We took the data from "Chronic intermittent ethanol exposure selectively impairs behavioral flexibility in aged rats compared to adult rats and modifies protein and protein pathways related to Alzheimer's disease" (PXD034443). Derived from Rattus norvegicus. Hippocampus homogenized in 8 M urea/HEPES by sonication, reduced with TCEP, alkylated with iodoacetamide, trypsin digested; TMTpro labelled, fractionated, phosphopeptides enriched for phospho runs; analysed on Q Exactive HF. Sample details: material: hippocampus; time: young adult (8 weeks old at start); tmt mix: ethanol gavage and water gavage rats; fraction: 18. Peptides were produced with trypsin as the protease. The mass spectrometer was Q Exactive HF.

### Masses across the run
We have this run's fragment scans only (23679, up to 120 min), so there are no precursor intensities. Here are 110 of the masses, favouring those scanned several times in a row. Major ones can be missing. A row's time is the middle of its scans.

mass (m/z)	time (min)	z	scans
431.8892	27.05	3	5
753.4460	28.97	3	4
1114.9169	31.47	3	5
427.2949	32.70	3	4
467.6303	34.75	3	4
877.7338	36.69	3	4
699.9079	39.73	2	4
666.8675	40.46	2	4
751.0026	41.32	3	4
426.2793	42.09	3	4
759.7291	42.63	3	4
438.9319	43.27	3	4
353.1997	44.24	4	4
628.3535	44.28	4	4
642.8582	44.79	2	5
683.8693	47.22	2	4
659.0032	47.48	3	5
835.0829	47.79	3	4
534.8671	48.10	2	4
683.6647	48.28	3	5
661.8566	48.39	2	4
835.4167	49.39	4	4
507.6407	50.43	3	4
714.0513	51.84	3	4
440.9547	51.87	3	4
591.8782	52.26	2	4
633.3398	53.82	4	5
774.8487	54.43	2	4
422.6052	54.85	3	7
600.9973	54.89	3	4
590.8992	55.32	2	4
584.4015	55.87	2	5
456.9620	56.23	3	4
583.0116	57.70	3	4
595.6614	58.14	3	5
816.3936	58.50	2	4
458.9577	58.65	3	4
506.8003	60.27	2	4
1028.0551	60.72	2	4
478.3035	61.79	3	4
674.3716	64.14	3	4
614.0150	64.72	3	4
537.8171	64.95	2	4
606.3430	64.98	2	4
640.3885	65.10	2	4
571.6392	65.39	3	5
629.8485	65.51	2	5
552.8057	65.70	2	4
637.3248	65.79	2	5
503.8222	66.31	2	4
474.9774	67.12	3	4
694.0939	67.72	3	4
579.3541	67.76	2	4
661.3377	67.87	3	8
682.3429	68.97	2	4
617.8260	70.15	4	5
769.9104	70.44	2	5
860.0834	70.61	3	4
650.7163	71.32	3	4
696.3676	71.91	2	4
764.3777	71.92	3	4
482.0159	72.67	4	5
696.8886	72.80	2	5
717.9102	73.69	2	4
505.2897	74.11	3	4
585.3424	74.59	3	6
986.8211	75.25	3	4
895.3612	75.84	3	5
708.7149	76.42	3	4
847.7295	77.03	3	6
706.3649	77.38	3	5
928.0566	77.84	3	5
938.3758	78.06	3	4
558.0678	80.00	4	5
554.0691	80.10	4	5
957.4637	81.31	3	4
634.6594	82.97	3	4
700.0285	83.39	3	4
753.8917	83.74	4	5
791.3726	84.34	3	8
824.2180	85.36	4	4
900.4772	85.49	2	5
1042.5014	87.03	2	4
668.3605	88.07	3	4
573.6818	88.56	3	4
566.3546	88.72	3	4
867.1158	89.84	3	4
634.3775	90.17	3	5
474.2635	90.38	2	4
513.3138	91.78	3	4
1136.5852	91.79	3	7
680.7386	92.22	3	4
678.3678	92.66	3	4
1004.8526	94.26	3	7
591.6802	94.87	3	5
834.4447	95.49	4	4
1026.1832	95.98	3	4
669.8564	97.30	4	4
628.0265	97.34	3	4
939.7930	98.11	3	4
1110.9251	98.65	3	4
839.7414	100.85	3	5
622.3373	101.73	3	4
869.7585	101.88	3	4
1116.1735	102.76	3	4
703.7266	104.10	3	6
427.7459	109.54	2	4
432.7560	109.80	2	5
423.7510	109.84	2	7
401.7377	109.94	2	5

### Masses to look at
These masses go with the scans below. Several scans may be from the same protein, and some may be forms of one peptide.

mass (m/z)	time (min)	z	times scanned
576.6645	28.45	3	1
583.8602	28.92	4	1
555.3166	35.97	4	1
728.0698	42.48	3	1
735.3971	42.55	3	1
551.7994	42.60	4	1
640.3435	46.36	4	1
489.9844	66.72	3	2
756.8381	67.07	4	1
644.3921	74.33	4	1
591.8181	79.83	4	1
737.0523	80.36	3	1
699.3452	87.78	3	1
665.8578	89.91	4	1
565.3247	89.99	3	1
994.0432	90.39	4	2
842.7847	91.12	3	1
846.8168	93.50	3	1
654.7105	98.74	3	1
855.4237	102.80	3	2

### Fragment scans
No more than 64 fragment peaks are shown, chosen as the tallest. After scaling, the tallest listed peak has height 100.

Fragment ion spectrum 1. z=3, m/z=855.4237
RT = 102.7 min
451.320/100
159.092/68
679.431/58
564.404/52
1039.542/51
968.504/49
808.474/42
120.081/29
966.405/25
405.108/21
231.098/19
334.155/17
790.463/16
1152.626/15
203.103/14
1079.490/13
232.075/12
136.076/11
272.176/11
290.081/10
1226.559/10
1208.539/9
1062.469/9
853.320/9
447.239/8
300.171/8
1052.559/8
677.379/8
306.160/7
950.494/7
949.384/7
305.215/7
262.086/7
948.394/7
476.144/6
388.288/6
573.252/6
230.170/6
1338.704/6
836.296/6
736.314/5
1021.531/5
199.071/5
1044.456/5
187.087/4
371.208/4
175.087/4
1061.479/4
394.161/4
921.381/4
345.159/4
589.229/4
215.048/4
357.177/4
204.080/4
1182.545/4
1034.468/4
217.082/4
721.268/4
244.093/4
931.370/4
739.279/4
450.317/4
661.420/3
Peaks accounted for: y1 (451.320), y2 (564.404), y3 (679.431), y4 (808.474), y5 (968.504), y6 (1039.542), y7 (1152.626), y8 (1338.704), b2 (231.098), b3 (394.161), b6 (739.279), b7 (853.320), b8 (966.405), b9 (1079.490), b10 (1226.559), y3-H2O (661.420), y4-H2O (790.463), y5-H2O (950.494), y6-H2O (1021.531), b6-H2O (721.268), b7-NH3 (836.296), b8-H2O (948.394), b8-NH3 (949.384), b9-H2O (1061.479), b9-NH3 (1062.469), b10-H2O (1208.539), a2 (203.103), int SE-H2O (199.071), int AC(cam)-CO (204.080), int SE (217.082), int AC(cam) (232.075), int EN (244.093), int C(cam)E-CO (262.086), int WL-CO (272.176), int C(cam)E (290.081), int WL (300.171), int FW-CO (306.160), int FW (334.155), int LAC(cam) (345.159), int ENL (357.177), int WLA (371.208), int C(cam)ED (405.108), int LFW (447.239), int AC(cam)ED (476.144), F immonium (120.081), Y immonium (136.076), W immonium (159.092), cleaved tag (305.215)
Candidate sequences: {"TEYSEENLLFWLAC(cam)EDLK(tmtpro)": "99%"}

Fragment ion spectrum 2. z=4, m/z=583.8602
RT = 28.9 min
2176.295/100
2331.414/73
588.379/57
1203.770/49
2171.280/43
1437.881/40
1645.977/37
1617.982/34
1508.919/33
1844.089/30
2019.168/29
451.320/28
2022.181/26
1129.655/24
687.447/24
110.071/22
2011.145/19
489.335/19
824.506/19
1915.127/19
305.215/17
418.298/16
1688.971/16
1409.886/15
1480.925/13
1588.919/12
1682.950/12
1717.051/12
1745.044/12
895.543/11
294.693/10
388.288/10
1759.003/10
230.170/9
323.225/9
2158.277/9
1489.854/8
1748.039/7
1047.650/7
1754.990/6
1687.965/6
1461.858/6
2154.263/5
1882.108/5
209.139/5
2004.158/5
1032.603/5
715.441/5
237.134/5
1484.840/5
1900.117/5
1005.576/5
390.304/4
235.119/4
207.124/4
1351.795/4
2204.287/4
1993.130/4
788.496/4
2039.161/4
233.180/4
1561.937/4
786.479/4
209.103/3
Peaks accounted for: y1 (451.320), y2 (588.379), y2 2+ (294.693), y3 (687.447), y4 (824.506), y5 (895.543), y6 (1032.603), y7 (1129.655), y12 (1844.089), y13 (1915.127), b1 (418.298), b2 (489.335), b7 (1203.770), b9 (1437.881), b10 (1508.919), b11 (1645.977), b12 (1745.044), b13 (1882.108), a1 (390.304), a9 (1409.886), a10 (1480.925), a11 (1617.982), a12 (1717.051), int PH-CO (207.124), int HA (209.103), int HV-CO (209.139), int PH (235.119), int HV (237.134), int PGAGK(tmtpro) (715.441), H immonium (110.071), cleaved tag (305.215)
Candidate sequences: {"(tmtpro)-IAPGAGK(tmtpro)PHAHVHK(tmtpro)": "99%"}

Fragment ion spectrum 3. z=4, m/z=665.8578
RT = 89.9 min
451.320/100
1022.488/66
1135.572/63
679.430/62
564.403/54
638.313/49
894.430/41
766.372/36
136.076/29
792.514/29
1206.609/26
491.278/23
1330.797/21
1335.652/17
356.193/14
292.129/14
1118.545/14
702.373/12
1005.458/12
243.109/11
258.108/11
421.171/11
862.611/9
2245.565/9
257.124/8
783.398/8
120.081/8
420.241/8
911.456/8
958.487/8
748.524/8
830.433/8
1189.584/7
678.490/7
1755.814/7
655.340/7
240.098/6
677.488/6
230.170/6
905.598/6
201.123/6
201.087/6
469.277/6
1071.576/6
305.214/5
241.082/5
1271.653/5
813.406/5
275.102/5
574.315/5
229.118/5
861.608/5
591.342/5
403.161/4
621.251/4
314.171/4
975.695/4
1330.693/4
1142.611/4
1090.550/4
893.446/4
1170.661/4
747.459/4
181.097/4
Peaks accounted for: y1 (451.320), y2 (564.403), y3 (679.430), y4 (792.514), y5 (905.598), b1 (420.241), b2 (491.278), b3 (638.313), b4 (766.372), b5 (894.430), b6 (1022.488), b7 (1135.572), b8 (1206.609), b9 (1335.652), b12 (1755.814), b3-CH4SO (574.315), b4-CH4SO (702.373), b5-CH4SO (830.433), b6-CH4SO (958.487), b6-NH3 (1005.458), b7-CH4SO (1071.576), b7-NH3 (1118.545), b8-CH4SO (1142.611), b8-NH3 (1189.584), b9-CH4SO (1271.653), int AE (201.087), int LD-CO (201.123), int LD (229.118), int QE-H2O (240.098), int QQ (257.124), int QE (258.108), int YQ (292.129), int LAE (314.171), int EYQ-H2O (403.161), int EYQ (421.171), Y immonium (136.076), cleaved tag (305.214)
Candidate sequences: {"(tmtpro)-DAM(ox)QQQLAEYQELLDIK(tmtpro)": "99%"}

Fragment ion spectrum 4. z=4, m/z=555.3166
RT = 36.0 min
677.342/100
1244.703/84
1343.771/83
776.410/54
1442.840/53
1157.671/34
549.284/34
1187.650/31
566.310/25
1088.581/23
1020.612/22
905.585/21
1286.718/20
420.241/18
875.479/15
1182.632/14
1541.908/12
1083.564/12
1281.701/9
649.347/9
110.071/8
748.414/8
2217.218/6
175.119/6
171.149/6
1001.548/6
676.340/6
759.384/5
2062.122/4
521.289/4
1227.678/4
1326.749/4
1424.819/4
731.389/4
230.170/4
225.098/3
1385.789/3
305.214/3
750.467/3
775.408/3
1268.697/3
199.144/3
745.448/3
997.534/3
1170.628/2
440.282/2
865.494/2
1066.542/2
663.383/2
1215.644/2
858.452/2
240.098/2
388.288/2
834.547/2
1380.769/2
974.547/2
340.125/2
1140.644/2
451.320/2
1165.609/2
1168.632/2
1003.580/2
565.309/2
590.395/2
Peaks accounted for: y1 (175.119), y4 (834.547), y5 (905.585), y6 (1020.612), y7 (1157.671), y8 (1244.703), y9 (1343.771), y10 (1442.840), y11 (1541.908), b1 (420.241), b2 (549.284), b3 (677.342), b4 (776.410), b5 (875.479), b6 (974.547), y2-NH3 (590.395), y6-NH3 (1003.580), y7-NH3 (1140.644), y8-NH3 (1227.678), y9-NH3 (1326.749), y9-H2O 2+ (663.383), y10-H2O (1424.819), b4-NH3 (759.384), b5-NH3 (858.452), a2 (521.289), a3 (649.347), a4 (748.414), int VV-CO (171.149), int VV (199.144), int SH (225.098), int SHD (340.125), H immonium (110.071), cleaved tag (305.214)
Candidate sequences: {"(tmtpro)-DEQVVVSHDANLK(tmtpro)R": "99%"}

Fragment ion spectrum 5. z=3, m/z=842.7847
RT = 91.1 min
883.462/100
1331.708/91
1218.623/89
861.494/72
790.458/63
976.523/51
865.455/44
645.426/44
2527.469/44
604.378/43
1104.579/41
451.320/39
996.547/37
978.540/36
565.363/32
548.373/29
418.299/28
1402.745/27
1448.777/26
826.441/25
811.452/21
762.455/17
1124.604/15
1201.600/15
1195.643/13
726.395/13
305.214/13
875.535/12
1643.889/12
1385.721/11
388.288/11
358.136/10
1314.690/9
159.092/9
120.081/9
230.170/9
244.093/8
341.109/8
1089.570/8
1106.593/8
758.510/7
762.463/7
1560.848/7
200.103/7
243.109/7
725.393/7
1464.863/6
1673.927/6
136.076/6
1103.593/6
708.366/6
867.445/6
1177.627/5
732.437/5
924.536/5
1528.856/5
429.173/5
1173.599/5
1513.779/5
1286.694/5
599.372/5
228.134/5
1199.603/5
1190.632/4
Peaks accounted for: y1 (451.320), y2 (565.363), y3 (725.393), y4 (826.441), y5 (883.462), y6 (996.547), y7 (1124.604), y8 (1195.643), b1 (418.299), b2 (604.378), b3 (790.458), b4 (861.494), b5 (976.523), b6 (1104.579), b7 (1218.623), b8 (1331.708), b9 (1402.745), b11 (1643.889), y3-NH3 (708.366), y5-H2O (865.455), y6-H2O (978.540), y7-H2O (1106.593), y8-H2O (1177.627), b7-NH3 (1201.600), b8-NH3 (1314.690), b9-NH3 (1385.721), b10-NH3 (1513.779), a3 (762.463), a7 (1190.632), int AQ (200.103), int NL (228.134), int QN (243.109), int DQ (244.093), int DQN (358.136), int ADQN (429.173), W immonium (159.092), cleaved tag (305.214)
Candidate sequences: {"(tmtpro)-LWWADQNLAQLGTC(cam)NK(tmtpro)": "99%"}

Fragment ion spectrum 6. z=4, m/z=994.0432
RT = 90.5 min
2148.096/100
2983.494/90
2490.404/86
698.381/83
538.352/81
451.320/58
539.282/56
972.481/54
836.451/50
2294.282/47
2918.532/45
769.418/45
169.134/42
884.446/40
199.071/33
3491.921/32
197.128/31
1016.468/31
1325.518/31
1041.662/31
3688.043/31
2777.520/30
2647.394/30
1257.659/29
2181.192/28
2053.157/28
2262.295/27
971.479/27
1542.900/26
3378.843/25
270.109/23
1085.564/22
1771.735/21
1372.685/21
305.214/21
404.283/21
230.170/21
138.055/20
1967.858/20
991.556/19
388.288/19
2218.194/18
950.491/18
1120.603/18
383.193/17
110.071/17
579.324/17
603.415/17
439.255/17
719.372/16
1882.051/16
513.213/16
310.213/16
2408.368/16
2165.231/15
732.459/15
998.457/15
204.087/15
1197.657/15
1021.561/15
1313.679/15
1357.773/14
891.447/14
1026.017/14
Peaks accounted for: y1 (451.320), y2 (538.352), y3 (698.381), y4 (769.418), y5 (884.446), y6 (971.479), y8 (1197.657), b2-H2O (199.071), b3-H2O (270.109), int PVL (310.213), int PVLE (439.255), int GLK(tmtpro) (603.415), int EGLK(tmtpro) (732.459), cleaved tag (305.214)
Candidate sequences: {"DTAPVLEGLK(tmtpro)GEEITK(tmtpro)EEIDILSDAC(cam)SK(tmtpro)": "90%"}

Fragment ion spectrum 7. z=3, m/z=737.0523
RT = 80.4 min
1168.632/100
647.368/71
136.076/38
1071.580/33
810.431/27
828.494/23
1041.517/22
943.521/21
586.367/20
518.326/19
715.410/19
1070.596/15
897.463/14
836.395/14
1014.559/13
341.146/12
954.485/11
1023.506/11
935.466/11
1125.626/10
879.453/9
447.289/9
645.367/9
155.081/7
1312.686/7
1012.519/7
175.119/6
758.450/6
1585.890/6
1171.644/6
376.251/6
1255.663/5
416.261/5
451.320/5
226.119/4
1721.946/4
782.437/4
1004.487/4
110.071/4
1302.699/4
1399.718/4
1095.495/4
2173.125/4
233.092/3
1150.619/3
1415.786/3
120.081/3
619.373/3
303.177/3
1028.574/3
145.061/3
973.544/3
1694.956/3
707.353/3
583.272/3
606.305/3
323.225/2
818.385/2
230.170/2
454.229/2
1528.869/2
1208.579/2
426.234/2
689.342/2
Peaks accounted for: y1 (175.119), y2 (303.177), y3 (416.261), y5 (586.367), y6 (715.410), y7 (828.494), y8 (943.521), y9 (1014.559), y10 (1071.580), y11 (1168.632), y12 (1255.663), y13 (1312.686), y14 (1399.718), b1 (376.251), b2 (447.289), b3 (518.326), b4 (647.368), b5 (810.431), b6 (897.463), b7 (954.485), b8 (1041.517), y11-H2O (1150.619), b6-H2O (879.453), b8-H2O (1023.506), a4 (619.373), a5 (782.437), int SG (145.061), int PG (155.081), int PGA (226.119), int PGAD (341.146), int PGADL (454.229), int PGADLE (583.272), Y immonium (136.076)
Candidate sequences: {"(tmtpro)-AAAEYSGSPGADLEGLLQR": "99%"}

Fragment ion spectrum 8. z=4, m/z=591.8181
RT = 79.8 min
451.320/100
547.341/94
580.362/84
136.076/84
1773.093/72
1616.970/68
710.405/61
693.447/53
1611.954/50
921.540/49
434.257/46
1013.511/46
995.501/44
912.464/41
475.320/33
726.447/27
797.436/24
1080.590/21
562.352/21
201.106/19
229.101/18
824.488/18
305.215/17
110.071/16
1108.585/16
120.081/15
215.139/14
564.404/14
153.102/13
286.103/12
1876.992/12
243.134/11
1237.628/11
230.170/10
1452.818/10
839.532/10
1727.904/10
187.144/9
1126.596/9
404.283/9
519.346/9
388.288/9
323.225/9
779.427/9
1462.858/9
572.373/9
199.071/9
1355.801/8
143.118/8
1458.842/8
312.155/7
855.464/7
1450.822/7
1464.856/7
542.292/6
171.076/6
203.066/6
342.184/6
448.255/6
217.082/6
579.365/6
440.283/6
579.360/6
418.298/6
Peaks accounted for: y1 (451.320), y2 (580.362), y3 (693.447), y4 (824.488), y5 (921.540), b1 (434.257), b2 (547.341), b3 (710.405), b4 (797.436), b5 (912.464), b6 (1013.511), b7 (1126.596), y2-H2O (562.352), b4-H2O (779.427), b6-H2O (995.501), b7-H2O (1108.585), b8-H2O (1237.628), a2 (519.346), int TL-CO (187.144), int DT-H2O (199.071), int PM-CO (201.106), int SD (203.066), int TL (215.139), int DT (217.082), int PM (229.101), int LE (243.134), int PML (342.184), Y immonium (136.076), cleaved tag (305.215)
Candidate sequences: {"(tmtpro)-EIYSDTLESTPMLEK(tmtpro)": "99%"}

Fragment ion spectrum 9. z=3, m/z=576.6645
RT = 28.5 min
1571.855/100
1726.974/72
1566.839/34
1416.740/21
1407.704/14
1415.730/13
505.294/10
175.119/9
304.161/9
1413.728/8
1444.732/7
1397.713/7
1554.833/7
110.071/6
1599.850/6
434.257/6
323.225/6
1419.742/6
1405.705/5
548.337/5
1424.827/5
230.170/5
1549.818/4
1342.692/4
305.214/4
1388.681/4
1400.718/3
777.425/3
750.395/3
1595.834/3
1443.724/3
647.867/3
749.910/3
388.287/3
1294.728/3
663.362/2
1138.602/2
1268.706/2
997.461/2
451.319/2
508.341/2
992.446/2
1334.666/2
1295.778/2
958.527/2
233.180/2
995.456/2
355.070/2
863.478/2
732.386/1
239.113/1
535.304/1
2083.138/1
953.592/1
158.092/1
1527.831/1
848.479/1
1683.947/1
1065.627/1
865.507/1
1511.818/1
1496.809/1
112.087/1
Peaks accounted for: y1 (175.119), y2 (304.161), y4 (865.507), y6 (1065.627), y8 (1294.728), y8 2+ (647.867), b1 (434.257), b2 (535.304), b3 (663.362), b4 (750.395), b5 (863.478), b6 (1295.778), b7 (1424.827), y1-NH3 (158.092), y4-NH3 (848.479), b4-H2O (732.386), R-NH3 immonium (112.087), cleaved tag (305.214)
Candidate sequences: {"(tmtpro)-ETQSIK(tmtpro)EER": "90%"}

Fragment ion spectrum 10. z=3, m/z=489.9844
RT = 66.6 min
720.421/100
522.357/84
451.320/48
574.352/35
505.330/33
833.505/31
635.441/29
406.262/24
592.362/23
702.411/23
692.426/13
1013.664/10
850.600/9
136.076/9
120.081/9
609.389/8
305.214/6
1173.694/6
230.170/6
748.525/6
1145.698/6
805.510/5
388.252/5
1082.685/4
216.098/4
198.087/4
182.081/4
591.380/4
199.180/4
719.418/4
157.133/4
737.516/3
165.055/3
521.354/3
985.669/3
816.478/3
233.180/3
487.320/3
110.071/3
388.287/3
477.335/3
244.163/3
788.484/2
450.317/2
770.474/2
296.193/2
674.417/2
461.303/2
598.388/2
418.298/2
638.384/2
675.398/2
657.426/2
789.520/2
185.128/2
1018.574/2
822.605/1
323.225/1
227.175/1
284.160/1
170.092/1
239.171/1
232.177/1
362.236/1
Peaks accounted for: y1 (451.320), y2 (522.357), y3 (635.441), y4 (748.525), b1 (406.262), b2 (505.330), b3 (592.362), b4 (720.421), b5 (833.505), b2-H2O (487.320), b3-H2O (574.352), b4-H2O (702.411), b5-NH3 (816.478), a2 (477.335), a4 (692.426), a5 (805.510), int LA-CO (157.133), int LA (185.128), int SQ-H2O (198.087), int LL-CO (199.180), int SQ (216.098), int LL (227.175), cleaved tag (305.214)
Candidate sequences: {"(tmtpro)-TVSQLLAK(tmtpro)": "99%"}

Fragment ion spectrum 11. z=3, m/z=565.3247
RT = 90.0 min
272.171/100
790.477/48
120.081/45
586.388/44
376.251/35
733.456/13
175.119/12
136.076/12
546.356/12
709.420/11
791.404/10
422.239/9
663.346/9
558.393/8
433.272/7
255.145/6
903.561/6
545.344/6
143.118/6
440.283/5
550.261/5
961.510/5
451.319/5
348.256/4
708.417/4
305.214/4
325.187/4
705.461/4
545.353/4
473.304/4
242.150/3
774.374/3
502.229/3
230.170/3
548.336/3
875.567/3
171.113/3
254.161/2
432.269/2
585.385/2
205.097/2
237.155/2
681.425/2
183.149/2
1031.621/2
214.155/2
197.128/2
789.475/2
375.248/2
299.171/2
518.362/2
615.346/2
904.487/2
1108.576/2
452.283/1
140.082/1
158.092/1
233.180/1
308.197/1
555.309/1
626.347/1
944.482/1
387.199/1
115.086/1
Peaks accounted for: y1 (175.119), y2 (272.171), y3 (387.199), y4 (550.261), y5 (663.346), y6 (791.404), y7 (904.487), y8 (961.510), y9 (1108.576), b1 (376.251), b2 (473.304), b3 (586.388), b4 (733.456), b5 (790.477), b6 (903.561), b7 (1031.621), y1-NH3 (158.092), y2-H2O (254.161), y2-NH3 (255.145), y6-NH3 (774.374), y8-NH3 (944.482), a1 (348.256), a3 (558.393), a4 (705.461), a6 (875.567), int GL-CO (143.118), int GL (171.113), int FG (205.097), int LQ-CO (214.155), int LQ (242.150), int GLQ (299.171), F immonium (120.081), Y immonium (136.076), cleaved tag (305.214)
Candidate sequences: {"(tmtpro)-APLFGLQIYDPR": "99%"}

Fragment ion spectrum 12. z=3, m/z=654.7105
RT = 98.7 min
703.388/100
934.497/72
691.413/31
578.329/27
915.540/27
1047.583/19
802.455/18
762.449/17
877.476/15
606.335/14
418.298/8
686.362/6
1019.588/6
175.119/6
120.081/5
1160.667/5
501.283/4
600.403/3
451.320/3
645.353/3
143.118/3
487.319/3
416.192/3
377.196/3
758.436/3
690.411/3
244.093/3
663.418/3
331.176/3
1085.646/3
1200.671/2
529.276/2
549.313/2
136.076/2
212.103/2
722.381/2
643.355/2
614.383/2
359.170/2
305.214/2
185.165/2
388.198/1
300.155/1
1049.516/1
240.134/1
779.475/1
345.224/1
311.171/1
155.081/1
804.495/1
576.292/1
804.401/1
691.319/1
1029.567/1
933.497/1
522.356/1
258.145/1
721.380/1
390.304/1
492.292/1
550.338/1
Peaks accounted for: y1 (175.119), y3 (345.224), y4 (492.292), y5 (549.313), y6 (606.335), y7 (703.388), y8 (802.455), y9 (915.540), y11 (1085.646), y12 (1200.671), b1 (418.298), b2 (578.329), b3 (691.413), b4 (762.449), b5 (877.476), b6 (934.497), b7 (1047.583), b8 (1160.667), y7-NH3 (686.362), b7-H2O (1029.567), a1 (390.304), a2 (550.338), a3 (663.418), a7 (1019.588), int PG (155.081), int PGG (212.103), int ADG (244.093), int LAD (300.155), int VPGG (311.171), int PGGF (359.170), int PGGFG (416.192), int PGGFGI (529.276), F immonium (120.081), cleaved tag (305.214)
Candidate sequences: {"(tmtpro)-LC(cam)LADGILVPGGFGIR": "99%"}

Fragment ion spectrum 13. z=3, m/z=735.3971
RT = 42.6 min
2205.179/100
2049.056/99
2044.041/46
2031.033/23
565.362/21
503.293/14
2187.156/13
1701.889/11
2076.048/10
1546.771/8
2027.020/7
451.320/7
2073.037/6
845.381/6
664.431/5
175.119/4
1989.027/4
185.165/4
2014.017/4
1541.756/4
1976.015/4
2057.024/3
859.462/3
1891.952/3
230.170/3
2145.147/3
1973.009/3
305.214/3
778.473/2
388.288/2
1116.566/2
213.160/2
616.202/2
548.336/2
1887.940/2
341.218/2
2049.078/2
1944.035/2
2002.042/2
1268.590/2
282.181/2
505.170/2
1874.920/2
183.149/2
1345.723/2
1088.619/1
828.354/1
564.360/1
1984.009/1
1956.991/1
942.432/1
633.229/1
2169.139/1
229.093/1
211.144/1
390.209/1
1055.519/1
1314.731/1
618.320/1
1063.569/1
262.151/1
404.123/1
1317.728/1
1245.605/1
Peaks accounted for: y1 (175.119), y2 (262.151), y3 (390.209), y4 (503.293), y5 (618.320), y7 (859.462), y9 (1116.566), y10 (1245.605), b4 (1088.619), b6 (1345.723), b9 (1701.889), a6 (1317.728), cleaved tag (305.214)
Candidate sequences: {"(tmtpro)-AK(tmtpro)EEQELQDIQSR plus a sodium ion in place of a proton (+21.982 Da), site not determined": "40%"}

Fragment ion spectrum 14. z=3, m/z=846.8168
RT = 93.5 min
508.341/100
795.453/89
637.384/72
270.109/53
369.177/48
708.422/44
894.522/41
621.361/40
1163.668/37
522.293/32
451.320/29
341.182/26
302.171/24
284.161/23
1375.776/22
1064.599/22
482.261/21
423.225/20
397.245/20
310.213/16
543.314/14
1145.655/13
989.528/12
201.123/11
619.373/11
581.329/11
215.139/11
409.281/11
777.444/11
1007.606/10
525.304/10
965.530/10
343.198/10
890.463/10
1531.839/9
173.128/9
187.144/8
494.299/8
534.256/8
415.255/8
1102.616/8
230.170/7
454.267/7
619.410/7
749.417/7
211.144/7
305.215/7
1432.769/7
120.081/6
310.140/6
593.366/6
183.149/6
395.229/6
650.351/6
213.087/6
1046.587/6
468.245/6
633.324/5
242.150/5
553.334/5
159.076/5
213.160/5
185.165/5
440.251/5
Peaks accounted for: y1 (451.320), y2 (508.341), y3 (637.384), y4 (708.422), y5 (795.453), y6 (894.522), y7 (1007.606), y11 (1375.776), b2 (201.123), b3 (302.171), b4 (415.255), b5 (543.314), b9 (965.530), b10 (1064.599), b11 (1163.668), b14 (1432.769), b15 (1531.839), y3-H2O (619.373), y5-H2O (777.444), b3-H2O (284.161), b4-H2O (397.245), b5-H2O (525.304), b10-H2O (1046.587), b11-H2O (1145.655), a2 (173.128), int SA (159.076), int PI-CO (183.149), int IV-CO (185.165), int LT-CO (187.144), int PI (211.144), int PD (213.087), int IV (213.160), int LT (215.139), int LQ (242.150), int PGD (270.109), int PDP (310.140), int PIV (310.213), int TLQ (343.198), int VPGD (369.177), int PIVV (409.281), int PDPI (423.225), int TLQP (440.251), int PGDVI (482.261), int PDPIV (522.293), int PGDVIV (581.329), int PDPIVV (621.361), cleaved tag (305.215)
Candidate sequences: {"SLTLQPDPIVVPGDVIVSAEGK(tmtpro)": "99%"}

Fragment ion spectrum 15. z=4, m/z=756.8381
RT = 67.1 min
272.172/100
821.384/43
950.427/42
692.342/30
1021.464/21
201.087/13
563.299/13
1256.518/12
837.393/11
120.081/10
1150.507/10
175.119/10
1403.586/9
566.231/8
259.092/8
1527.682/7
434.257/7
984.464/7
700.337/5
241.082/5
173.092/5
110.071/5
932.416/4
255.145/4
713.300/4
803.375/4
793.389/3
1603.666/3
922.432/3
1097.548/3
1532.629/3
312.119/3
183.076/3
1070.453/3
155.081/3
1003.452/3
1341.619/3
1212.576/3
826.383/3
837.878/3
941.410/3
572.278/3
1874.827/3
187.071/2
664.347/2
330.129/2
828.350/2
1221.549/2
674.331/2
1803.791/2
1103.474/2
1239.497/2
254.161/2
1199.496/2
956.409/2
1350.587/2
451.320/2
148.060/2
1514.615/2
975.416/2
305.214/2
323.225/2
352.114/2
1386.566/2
Peaks accounted for: y1 (175.119), y2 (272.172), y5 (572.278), y6 (700.337), y7 (837.393), y8 (984.464), y9 (1097.548), y10 (1212.576), y11 (1341.619), y13 (1527.682), y14 2+ (837.878), y15 (1803.791), y16 (1874.827), b1 (434.257), b2 (563.299), b3 (692.342), b4 (821.384), b5 (950.427), b6 (1021.464), b7 (1150.507), b8 (1221.549), b9 (1350.587), y2-H2O (254.161), y2-NH3 (255.145), b3-H2O (674.331), b4-H2O (803.375), b5-H2O (932.416), b6-H2O (1003.452), a3 (664.347), a4 (793.389), a5 (922.432), int EA-CO (173.092), int EA-H2O (183.076), int GE (187.071), int EA (201.087), int EE-H2O (241.082), int EE (259.092), int EEA-H2O (312.119), int EEA (330.129), H immonium (110.071), F immonium (120.081), cleaved tag (305.214)
Candidate sequences: {"(tmtpro)-EEEEEAEAEFGEEDLFHQQGDPR": "99%"}

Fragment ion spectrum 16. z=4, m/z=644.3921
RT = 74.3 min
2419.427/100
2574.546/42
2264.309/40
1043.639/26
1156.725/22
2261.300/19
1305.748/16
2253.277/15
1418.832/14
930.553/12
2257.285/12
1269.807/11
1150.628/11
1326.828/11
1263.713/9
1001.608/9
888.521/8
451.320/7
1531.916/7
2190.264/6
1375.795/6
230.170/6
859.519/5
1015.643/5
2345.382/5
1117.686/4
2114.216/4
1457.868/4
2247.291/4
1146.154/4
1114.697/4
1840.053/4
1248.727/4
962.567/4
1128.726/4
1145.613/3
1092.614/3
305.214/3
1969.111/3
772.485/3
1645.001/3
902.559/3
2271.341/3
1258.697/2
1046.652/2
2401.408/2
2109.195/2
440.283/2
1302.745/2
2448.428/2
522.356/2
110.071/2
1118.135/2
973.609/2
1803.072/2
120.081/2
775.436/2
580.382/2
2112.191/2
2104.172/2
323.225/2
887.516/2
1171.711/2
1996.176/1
Peaks accounted for: none made
Candidate sequences: no reliable match

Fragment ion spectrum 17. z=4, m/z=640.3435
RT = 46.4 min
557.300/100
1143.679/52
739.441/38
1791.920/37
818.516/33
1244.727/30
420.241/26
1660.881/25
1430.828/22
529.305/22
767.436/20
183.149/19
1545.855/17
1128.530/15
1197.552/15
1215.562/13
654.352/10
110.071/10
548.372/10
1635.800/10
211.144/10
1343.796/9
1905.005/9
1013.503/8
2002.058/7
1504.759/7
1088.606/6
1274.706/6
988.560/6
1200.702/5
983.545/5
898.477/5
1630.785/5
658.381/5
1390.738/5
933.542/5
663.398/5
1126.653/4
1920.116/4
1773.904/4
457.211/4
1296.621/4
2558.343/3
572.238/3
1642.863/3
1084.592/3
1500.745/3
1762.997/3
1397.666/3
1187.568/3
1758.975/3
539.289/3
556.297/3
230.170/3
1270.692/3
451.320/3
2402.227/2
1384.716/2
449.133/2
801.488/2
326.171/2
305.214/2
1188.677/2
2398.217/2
Peaks accounted for: y1 (451.320), y2 (548.372), y4 (818.516), y5 (933.542), y7 (1143.679), y8 (1244.727), y9 (1343.796), y10 (1430.828), y11 (1545.855), y12 (1660.881), y13 (1791.920), y14 (1905.005), y15 (2002.058), b1 (420.241), b2 (557.300), b3 (654.352), b4 (767.436), b5 (898.477), b6 (1013.503), b7 (1128.530), b8 (1215.562), y4-NH3 (801.488), y7-NH3 (1126.653), y9-H2O 2+ (663.398), y12-H2O (1642.863), y13-H2O (1773.904), b2-H2O (539.289), b8-H2O (1197.552), b9-H2O (1296.621), b10-H2O (1397.666), a2 (529.305), a4 (739.441), a8 (1187.568), precursor (2558.343), int PL-CO (183.149), int PL (211.144), int PID (326.171), int MDDS (449.133), int PLMD (457.211), int PLMDD (572.238), H immonium (110.071), cleaved tag (305.214)
Candidate sequences: {"(tmtpro)-DHPLMDDSVTPIDNRPK(tmtpro)": "99%"}

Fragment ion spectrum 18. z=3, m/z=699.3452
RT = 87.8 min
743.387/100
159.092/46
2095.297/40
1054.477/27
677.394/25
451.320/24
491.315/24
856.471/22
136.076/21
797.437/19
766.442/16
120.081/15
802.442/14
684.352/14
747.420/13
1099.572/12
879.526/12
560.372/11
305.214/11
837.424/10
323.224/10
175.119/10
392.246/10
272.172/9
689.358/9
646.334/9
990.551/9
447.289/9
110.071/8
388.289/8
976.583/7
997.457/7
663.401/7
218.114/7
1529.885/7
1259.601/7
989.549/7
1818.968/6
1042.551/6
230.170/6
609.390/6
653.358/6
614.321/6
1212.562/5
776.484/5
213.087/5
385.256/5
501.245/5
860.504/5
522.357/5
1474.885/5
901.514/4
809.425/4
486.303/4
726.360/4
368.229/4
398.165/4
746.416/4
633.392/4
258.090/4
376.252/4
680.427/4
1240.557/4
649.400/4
Peaks accounted for: y1 (175.119), y3 (385.256), y4 (486.303), y5 (646.334), y6 (743.387), y7 (856.471), y8 (1042.551), y9 (1099.572), y10 (1259.601), b1 (392.246), b2 (491.315), b3 (677.394), b4 (837.424), b5 (997.457), b6 (1054.477), b7 (1240.557), y3-NH3 (368.229), y6-NH3 (726.360), a3 (649.400), a4 (809.425), a7 (1212.562), int PC(cam) (258.090), W immonium (159.092), cleaved tag (305.214)
Candidate sequences: {"(tmtpro)-SVWC(cam)C(cam)GWLPC(cam)TPLR": "99%"}

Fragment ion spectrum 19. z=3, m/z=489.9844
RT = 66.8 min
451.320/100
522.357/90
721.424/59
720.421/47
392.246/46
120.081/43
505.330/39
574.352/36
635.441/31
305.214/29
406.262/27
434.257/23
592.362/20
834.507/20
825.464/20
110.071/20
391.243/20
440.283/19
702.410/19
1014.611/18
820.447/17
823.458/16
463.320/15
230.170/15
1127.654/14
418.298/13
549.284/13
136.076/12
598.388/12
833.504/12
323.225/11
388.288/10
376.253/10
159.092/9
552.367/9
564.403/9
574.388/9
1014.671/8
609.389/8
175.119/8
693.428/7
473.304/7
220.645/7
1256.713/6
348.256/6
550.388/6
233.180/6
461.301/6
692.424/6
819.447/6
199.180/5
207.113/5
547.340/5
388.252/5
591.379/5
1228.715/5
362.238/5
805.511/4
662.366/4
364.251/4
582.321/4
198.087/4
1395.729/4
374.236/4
The same precursor as scan 10 and at about the same time. The peaks in common include scan 10's b1, b2, b3, b4, b5, y1, y2 and y3.
Peaks accounted for: y1 (451.320), y2 (522.357), y3 (635.441), b1 (406.262), b2 (505.330), b3 (592.362), b4 (720.421), b5 (833.504), y6-H2O 2+ (473.304), b3-H2O (574.352), b4-H2O (702.410), a4 (692.424), a5 (805.511), cleaved tag (305.214)
Candidate sequences: {"(tmtpro)-TVSQLLAK(tmtpro)": "99%"}

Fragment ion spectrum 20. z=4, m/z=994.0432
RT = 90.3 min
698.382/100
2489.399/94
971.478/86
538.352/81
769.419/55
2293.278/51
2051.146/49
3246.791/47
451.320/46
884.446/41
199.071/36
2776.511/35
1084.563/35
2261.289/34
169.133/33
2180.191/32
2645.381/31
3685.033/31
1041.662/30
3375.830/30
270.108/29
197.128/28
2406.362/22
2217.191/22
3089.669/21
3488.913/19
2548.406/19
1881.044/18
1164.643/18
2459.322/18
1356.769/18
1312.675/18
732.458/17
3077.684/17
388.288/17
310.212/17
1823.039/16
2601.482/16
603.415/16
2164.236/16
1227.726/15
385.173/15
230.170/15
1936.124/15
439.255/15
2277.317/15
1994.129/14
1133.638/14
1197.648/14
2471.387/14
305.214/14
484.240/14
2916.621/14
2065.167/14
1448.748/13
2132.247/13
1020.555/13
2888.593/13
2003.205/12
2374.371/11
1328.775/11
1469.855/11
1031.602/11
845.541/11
Same precursor as scan 6 and at about the same time. Shared peaks include that scan's y1, y2, y3, y4, y5, y6 and y8.
Peaks accounted for: y1 (451.320), y2 (538.352), y3 (698.382), y4 (769.419), y5 (884.446), y6 (971.478), y7 (1084.563), y8 (1197.648), y9 (1312.675), y14 (2217.191), y16 (2459.322), y18 (2645.381), y19 (3077.684), b4 (385.173), b5 (484.240), b10 (1328.775), b18 (2548.406), b20 (2776.511), b2-H2O (199.071), b3-H2O (270.108), int PV-CO (169.133), int PV (197.128), int PVL (310.212), int PVLE (439.255), int GLK(tmtpro) (603.415), int EGLK(tmtpro) (732.458), cleaved tag (305.214)
Candidate sequences: {"DTAPVLEGLK(tmtpro)GEEITK(tmtpro)EEIDILSDAC(cam)SK(tmtpro)": "99%"}

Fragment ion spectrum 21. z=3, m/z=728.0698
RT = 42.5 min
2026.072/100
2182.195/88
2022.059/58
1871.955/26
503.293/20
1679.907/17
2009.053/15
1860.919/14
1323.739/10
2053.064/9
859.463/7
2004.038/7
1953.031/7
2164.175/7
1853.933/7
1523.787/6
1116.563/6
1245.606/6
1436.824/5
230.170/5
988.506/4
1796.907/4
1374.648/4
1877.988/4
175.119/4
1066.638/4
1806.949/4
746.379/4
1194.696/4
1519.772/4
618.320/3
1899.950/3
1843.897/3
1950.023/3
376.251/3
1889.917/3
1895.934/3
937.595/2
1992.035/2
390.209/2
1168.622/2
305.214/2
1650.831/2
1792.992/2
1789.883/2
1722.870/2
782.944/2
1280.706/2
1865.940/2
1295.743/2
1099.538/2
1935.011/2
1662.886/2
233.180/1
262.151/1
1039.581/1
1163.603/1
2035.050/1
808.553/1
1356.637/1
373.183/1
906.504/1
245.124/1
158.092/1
Peaks accounted for: y1 (175.119), y2 (262.151), y3 (390.209), y4 (503.293), y5 (618.320), y6 (746.379), y7 (859.463), y8 (988.506), y9 (1116.563), y10 (1245.606), y11 (1374.648), y12 (1806.949), b1 (376.251), b2 (808.553), b3 (937.595), b4 (1066.638), b5 (1194.696), b6 (1323.739), b7 (1436.824), b8 2+ (782.944), b9 (1679.907), b10 (1792.992), y1-NH3 (158.092), y2-NH3 (245.124), y3-NH3 (373.183), y9-NH3 (1099.538), y11-H2O (1356.637), b9-NH3 (1662.886), a6 (1295.743), precursor (2182.195), cleaved tag (305.214)
Candidate sequences: {"(tmtpro)-AK(tmtpro)EEQELQDIQSR": "99%"}

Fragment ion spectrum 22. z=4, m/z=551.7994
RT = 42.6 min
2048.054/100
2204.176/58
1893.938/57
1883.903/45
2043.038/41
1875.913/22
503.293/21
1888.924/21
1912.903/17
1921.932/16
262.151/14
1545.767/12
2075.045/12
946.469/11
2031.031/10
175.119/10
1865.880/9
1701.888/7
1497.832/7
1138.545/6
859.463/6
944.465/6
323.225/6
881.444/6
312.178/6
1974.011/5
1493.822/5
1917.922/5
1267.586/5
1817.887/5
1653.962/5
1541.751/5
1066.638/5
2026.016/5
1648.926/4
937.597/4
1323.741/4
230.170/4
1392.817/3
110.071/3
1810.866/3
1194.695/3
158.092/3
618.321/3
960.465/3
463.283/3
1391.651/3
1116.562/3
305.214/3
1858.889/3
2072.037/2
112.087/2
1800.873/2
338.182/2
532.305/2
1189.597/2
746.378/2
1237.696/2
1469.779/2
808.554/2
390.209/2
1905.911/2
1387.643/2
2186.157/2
Peaks accounted for: y1 (175.119), y2 (262.151), y3 (390.209), y4 (503.293), y5 (618.321), y6 (746.378), y7 (859.463), y9 (1138.545), y10 (1267.586), b2 (808.554), b3 (937.597), b4 (1066.638), b5 (1194.695), b9 (1701.888), y1-NH3 (158.092), precursor (2204.176), R-NH3 immonium (112.087), cleaved tag (305.214)
Candidate sequences: {"(tmtpro)-AK(tmtpro)EEQELQDIQSR with a sodium ion in place of a proton (+21.982 Da); the site is not settled": "40%"}

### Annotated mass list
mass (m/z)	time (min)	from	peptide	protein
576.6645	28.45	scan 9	(tmtpro)-ETQSIK(tmtpro)EER	Letm1
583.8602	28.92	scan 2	(tmtpro)-IAPGAGK(tmtpro)PHAHVHK(tmtpro)	Inpp5a
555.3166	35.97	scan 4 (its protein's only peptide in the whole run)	(tmtpro)-DEQVVVSHDANLK(tmtpro)R	Gdpd1 (rests on one peptide)
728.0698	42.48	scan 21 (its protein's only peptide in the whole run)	(tmtpro)-AK(tmtpro)EEQELQDIQSR	RCG49687, isoform CRA_e (A6K2I5) (rests on one peptide)
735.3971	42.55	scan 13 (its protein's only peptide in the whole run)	(tmtpro)-AK(tmtpro)EEQELQDIQSR, carrying a sodium ion in place of a proton (+21.982 Da) at an undetermined site (only a guess)	RCG49687, isoform CRA_e (A6K2I5), if the peptide is right (rests on one peptide)
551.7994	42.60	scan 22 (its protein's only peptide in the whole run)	(tmtpro)-AK(tmtpro)EEQELQDIQSR, carrying a sodium ion in place of a proton (+21.982 Da) at an undetermined site (only a guess)	RCG49687, isoform CRA_e (A6K2I5), if the peptide is right (rests on one peptide)
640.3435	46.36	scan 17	(tmtpro)-DHPLMDDSVTPIDNRPK(tmtpro)	Sema4d
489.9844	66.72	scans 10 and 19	(tmtpro)-TVSQLLAK(tmtpro)	Sema4d
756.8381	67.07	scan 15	(tmtpro)-EEEEEAEAEFGEEDLFHQQGDPR	Lmnb2
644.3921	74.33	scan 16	unknown	-
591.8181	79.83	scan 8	(tmtpro)-EIYSDTLESTPMLEK(tmtpro)	Inpp5a
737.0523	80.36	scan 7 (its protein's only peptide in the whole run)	(tmtpro)-AAAEYSGSPGADLEGLLQR	Ogfod2 (rests on one peptide)
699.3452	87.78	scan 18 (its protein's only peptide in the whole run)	(tmtpro)-SVWC(cam)C(cam)GWLPC(cam)TPLR	Asb1 (rests on one peptide)
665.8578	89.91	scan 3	(tmtpro)-DAM(ox)QQQLAEYQELLDIK(tmtpro)	Lmnb2
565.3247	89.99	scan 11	(tmtpro)-APLFGLQIYDPR	Lrp1b
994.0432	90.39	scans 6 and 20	DTAPVLEGLK(tmtpro)GEEITK(tmtpro)EEIDILSDAC(cam)SK(tmtpro)	Letm1
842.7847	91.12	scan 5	(tmtpro)-LWWADQNLAQLGTC(cam)NK(tmtpro)	Lrp1b
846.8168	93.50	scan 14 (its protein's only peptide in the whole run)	SLTLQPDPIVVPGDVIVSAEGK(tmtpro)	Gm2a (rests on one peptide)
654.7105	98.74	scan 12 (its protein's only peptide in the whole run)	(tmtpro)-LC(cam)LADGILVPGGFGIR	Ctps2 (rests on one peptide)
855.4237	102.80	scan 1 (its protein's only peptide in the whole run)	TEYSEENLLFWLAC(cam)EDLK(tmtpro)	Rgs17 (rests on one peptide)

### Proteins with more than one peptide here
- Scans 2 and 8: 2 peptides of Inositol polyphosphate-5-phosphatase A (Inpp5a, D3ZZX1). These scans cover residues 134-148 and 394-407 of its 412 residues.
- Scans 3 and 15: 2 peptides of Lamin B2 (Lmnb2, A0A8I5ZMS1). These scans cover residues 361-377 and 554-576 of its 585 residues.
- Scans 5 and 11: 2 peptides of LDL receptor related protein 1B (Lrp1b, F1M443). These scans cover residues 456-467 and 1467-1482 of its 4243 residues.
- Scans 6, 9 and 20: 2 peptides of Mitochondrial proton/calcium exchanger protein (Letm1, Q5XIN6). These scans cover residues 240-248 and 526-553 of its 739 residues.
- Scans 10, 17 and 19: 2 peptides of Semaphorin-4D (Sema4d, A0A8I6G5Q1). These scans cover residues 396-412 and 634-641 of its 862 residues.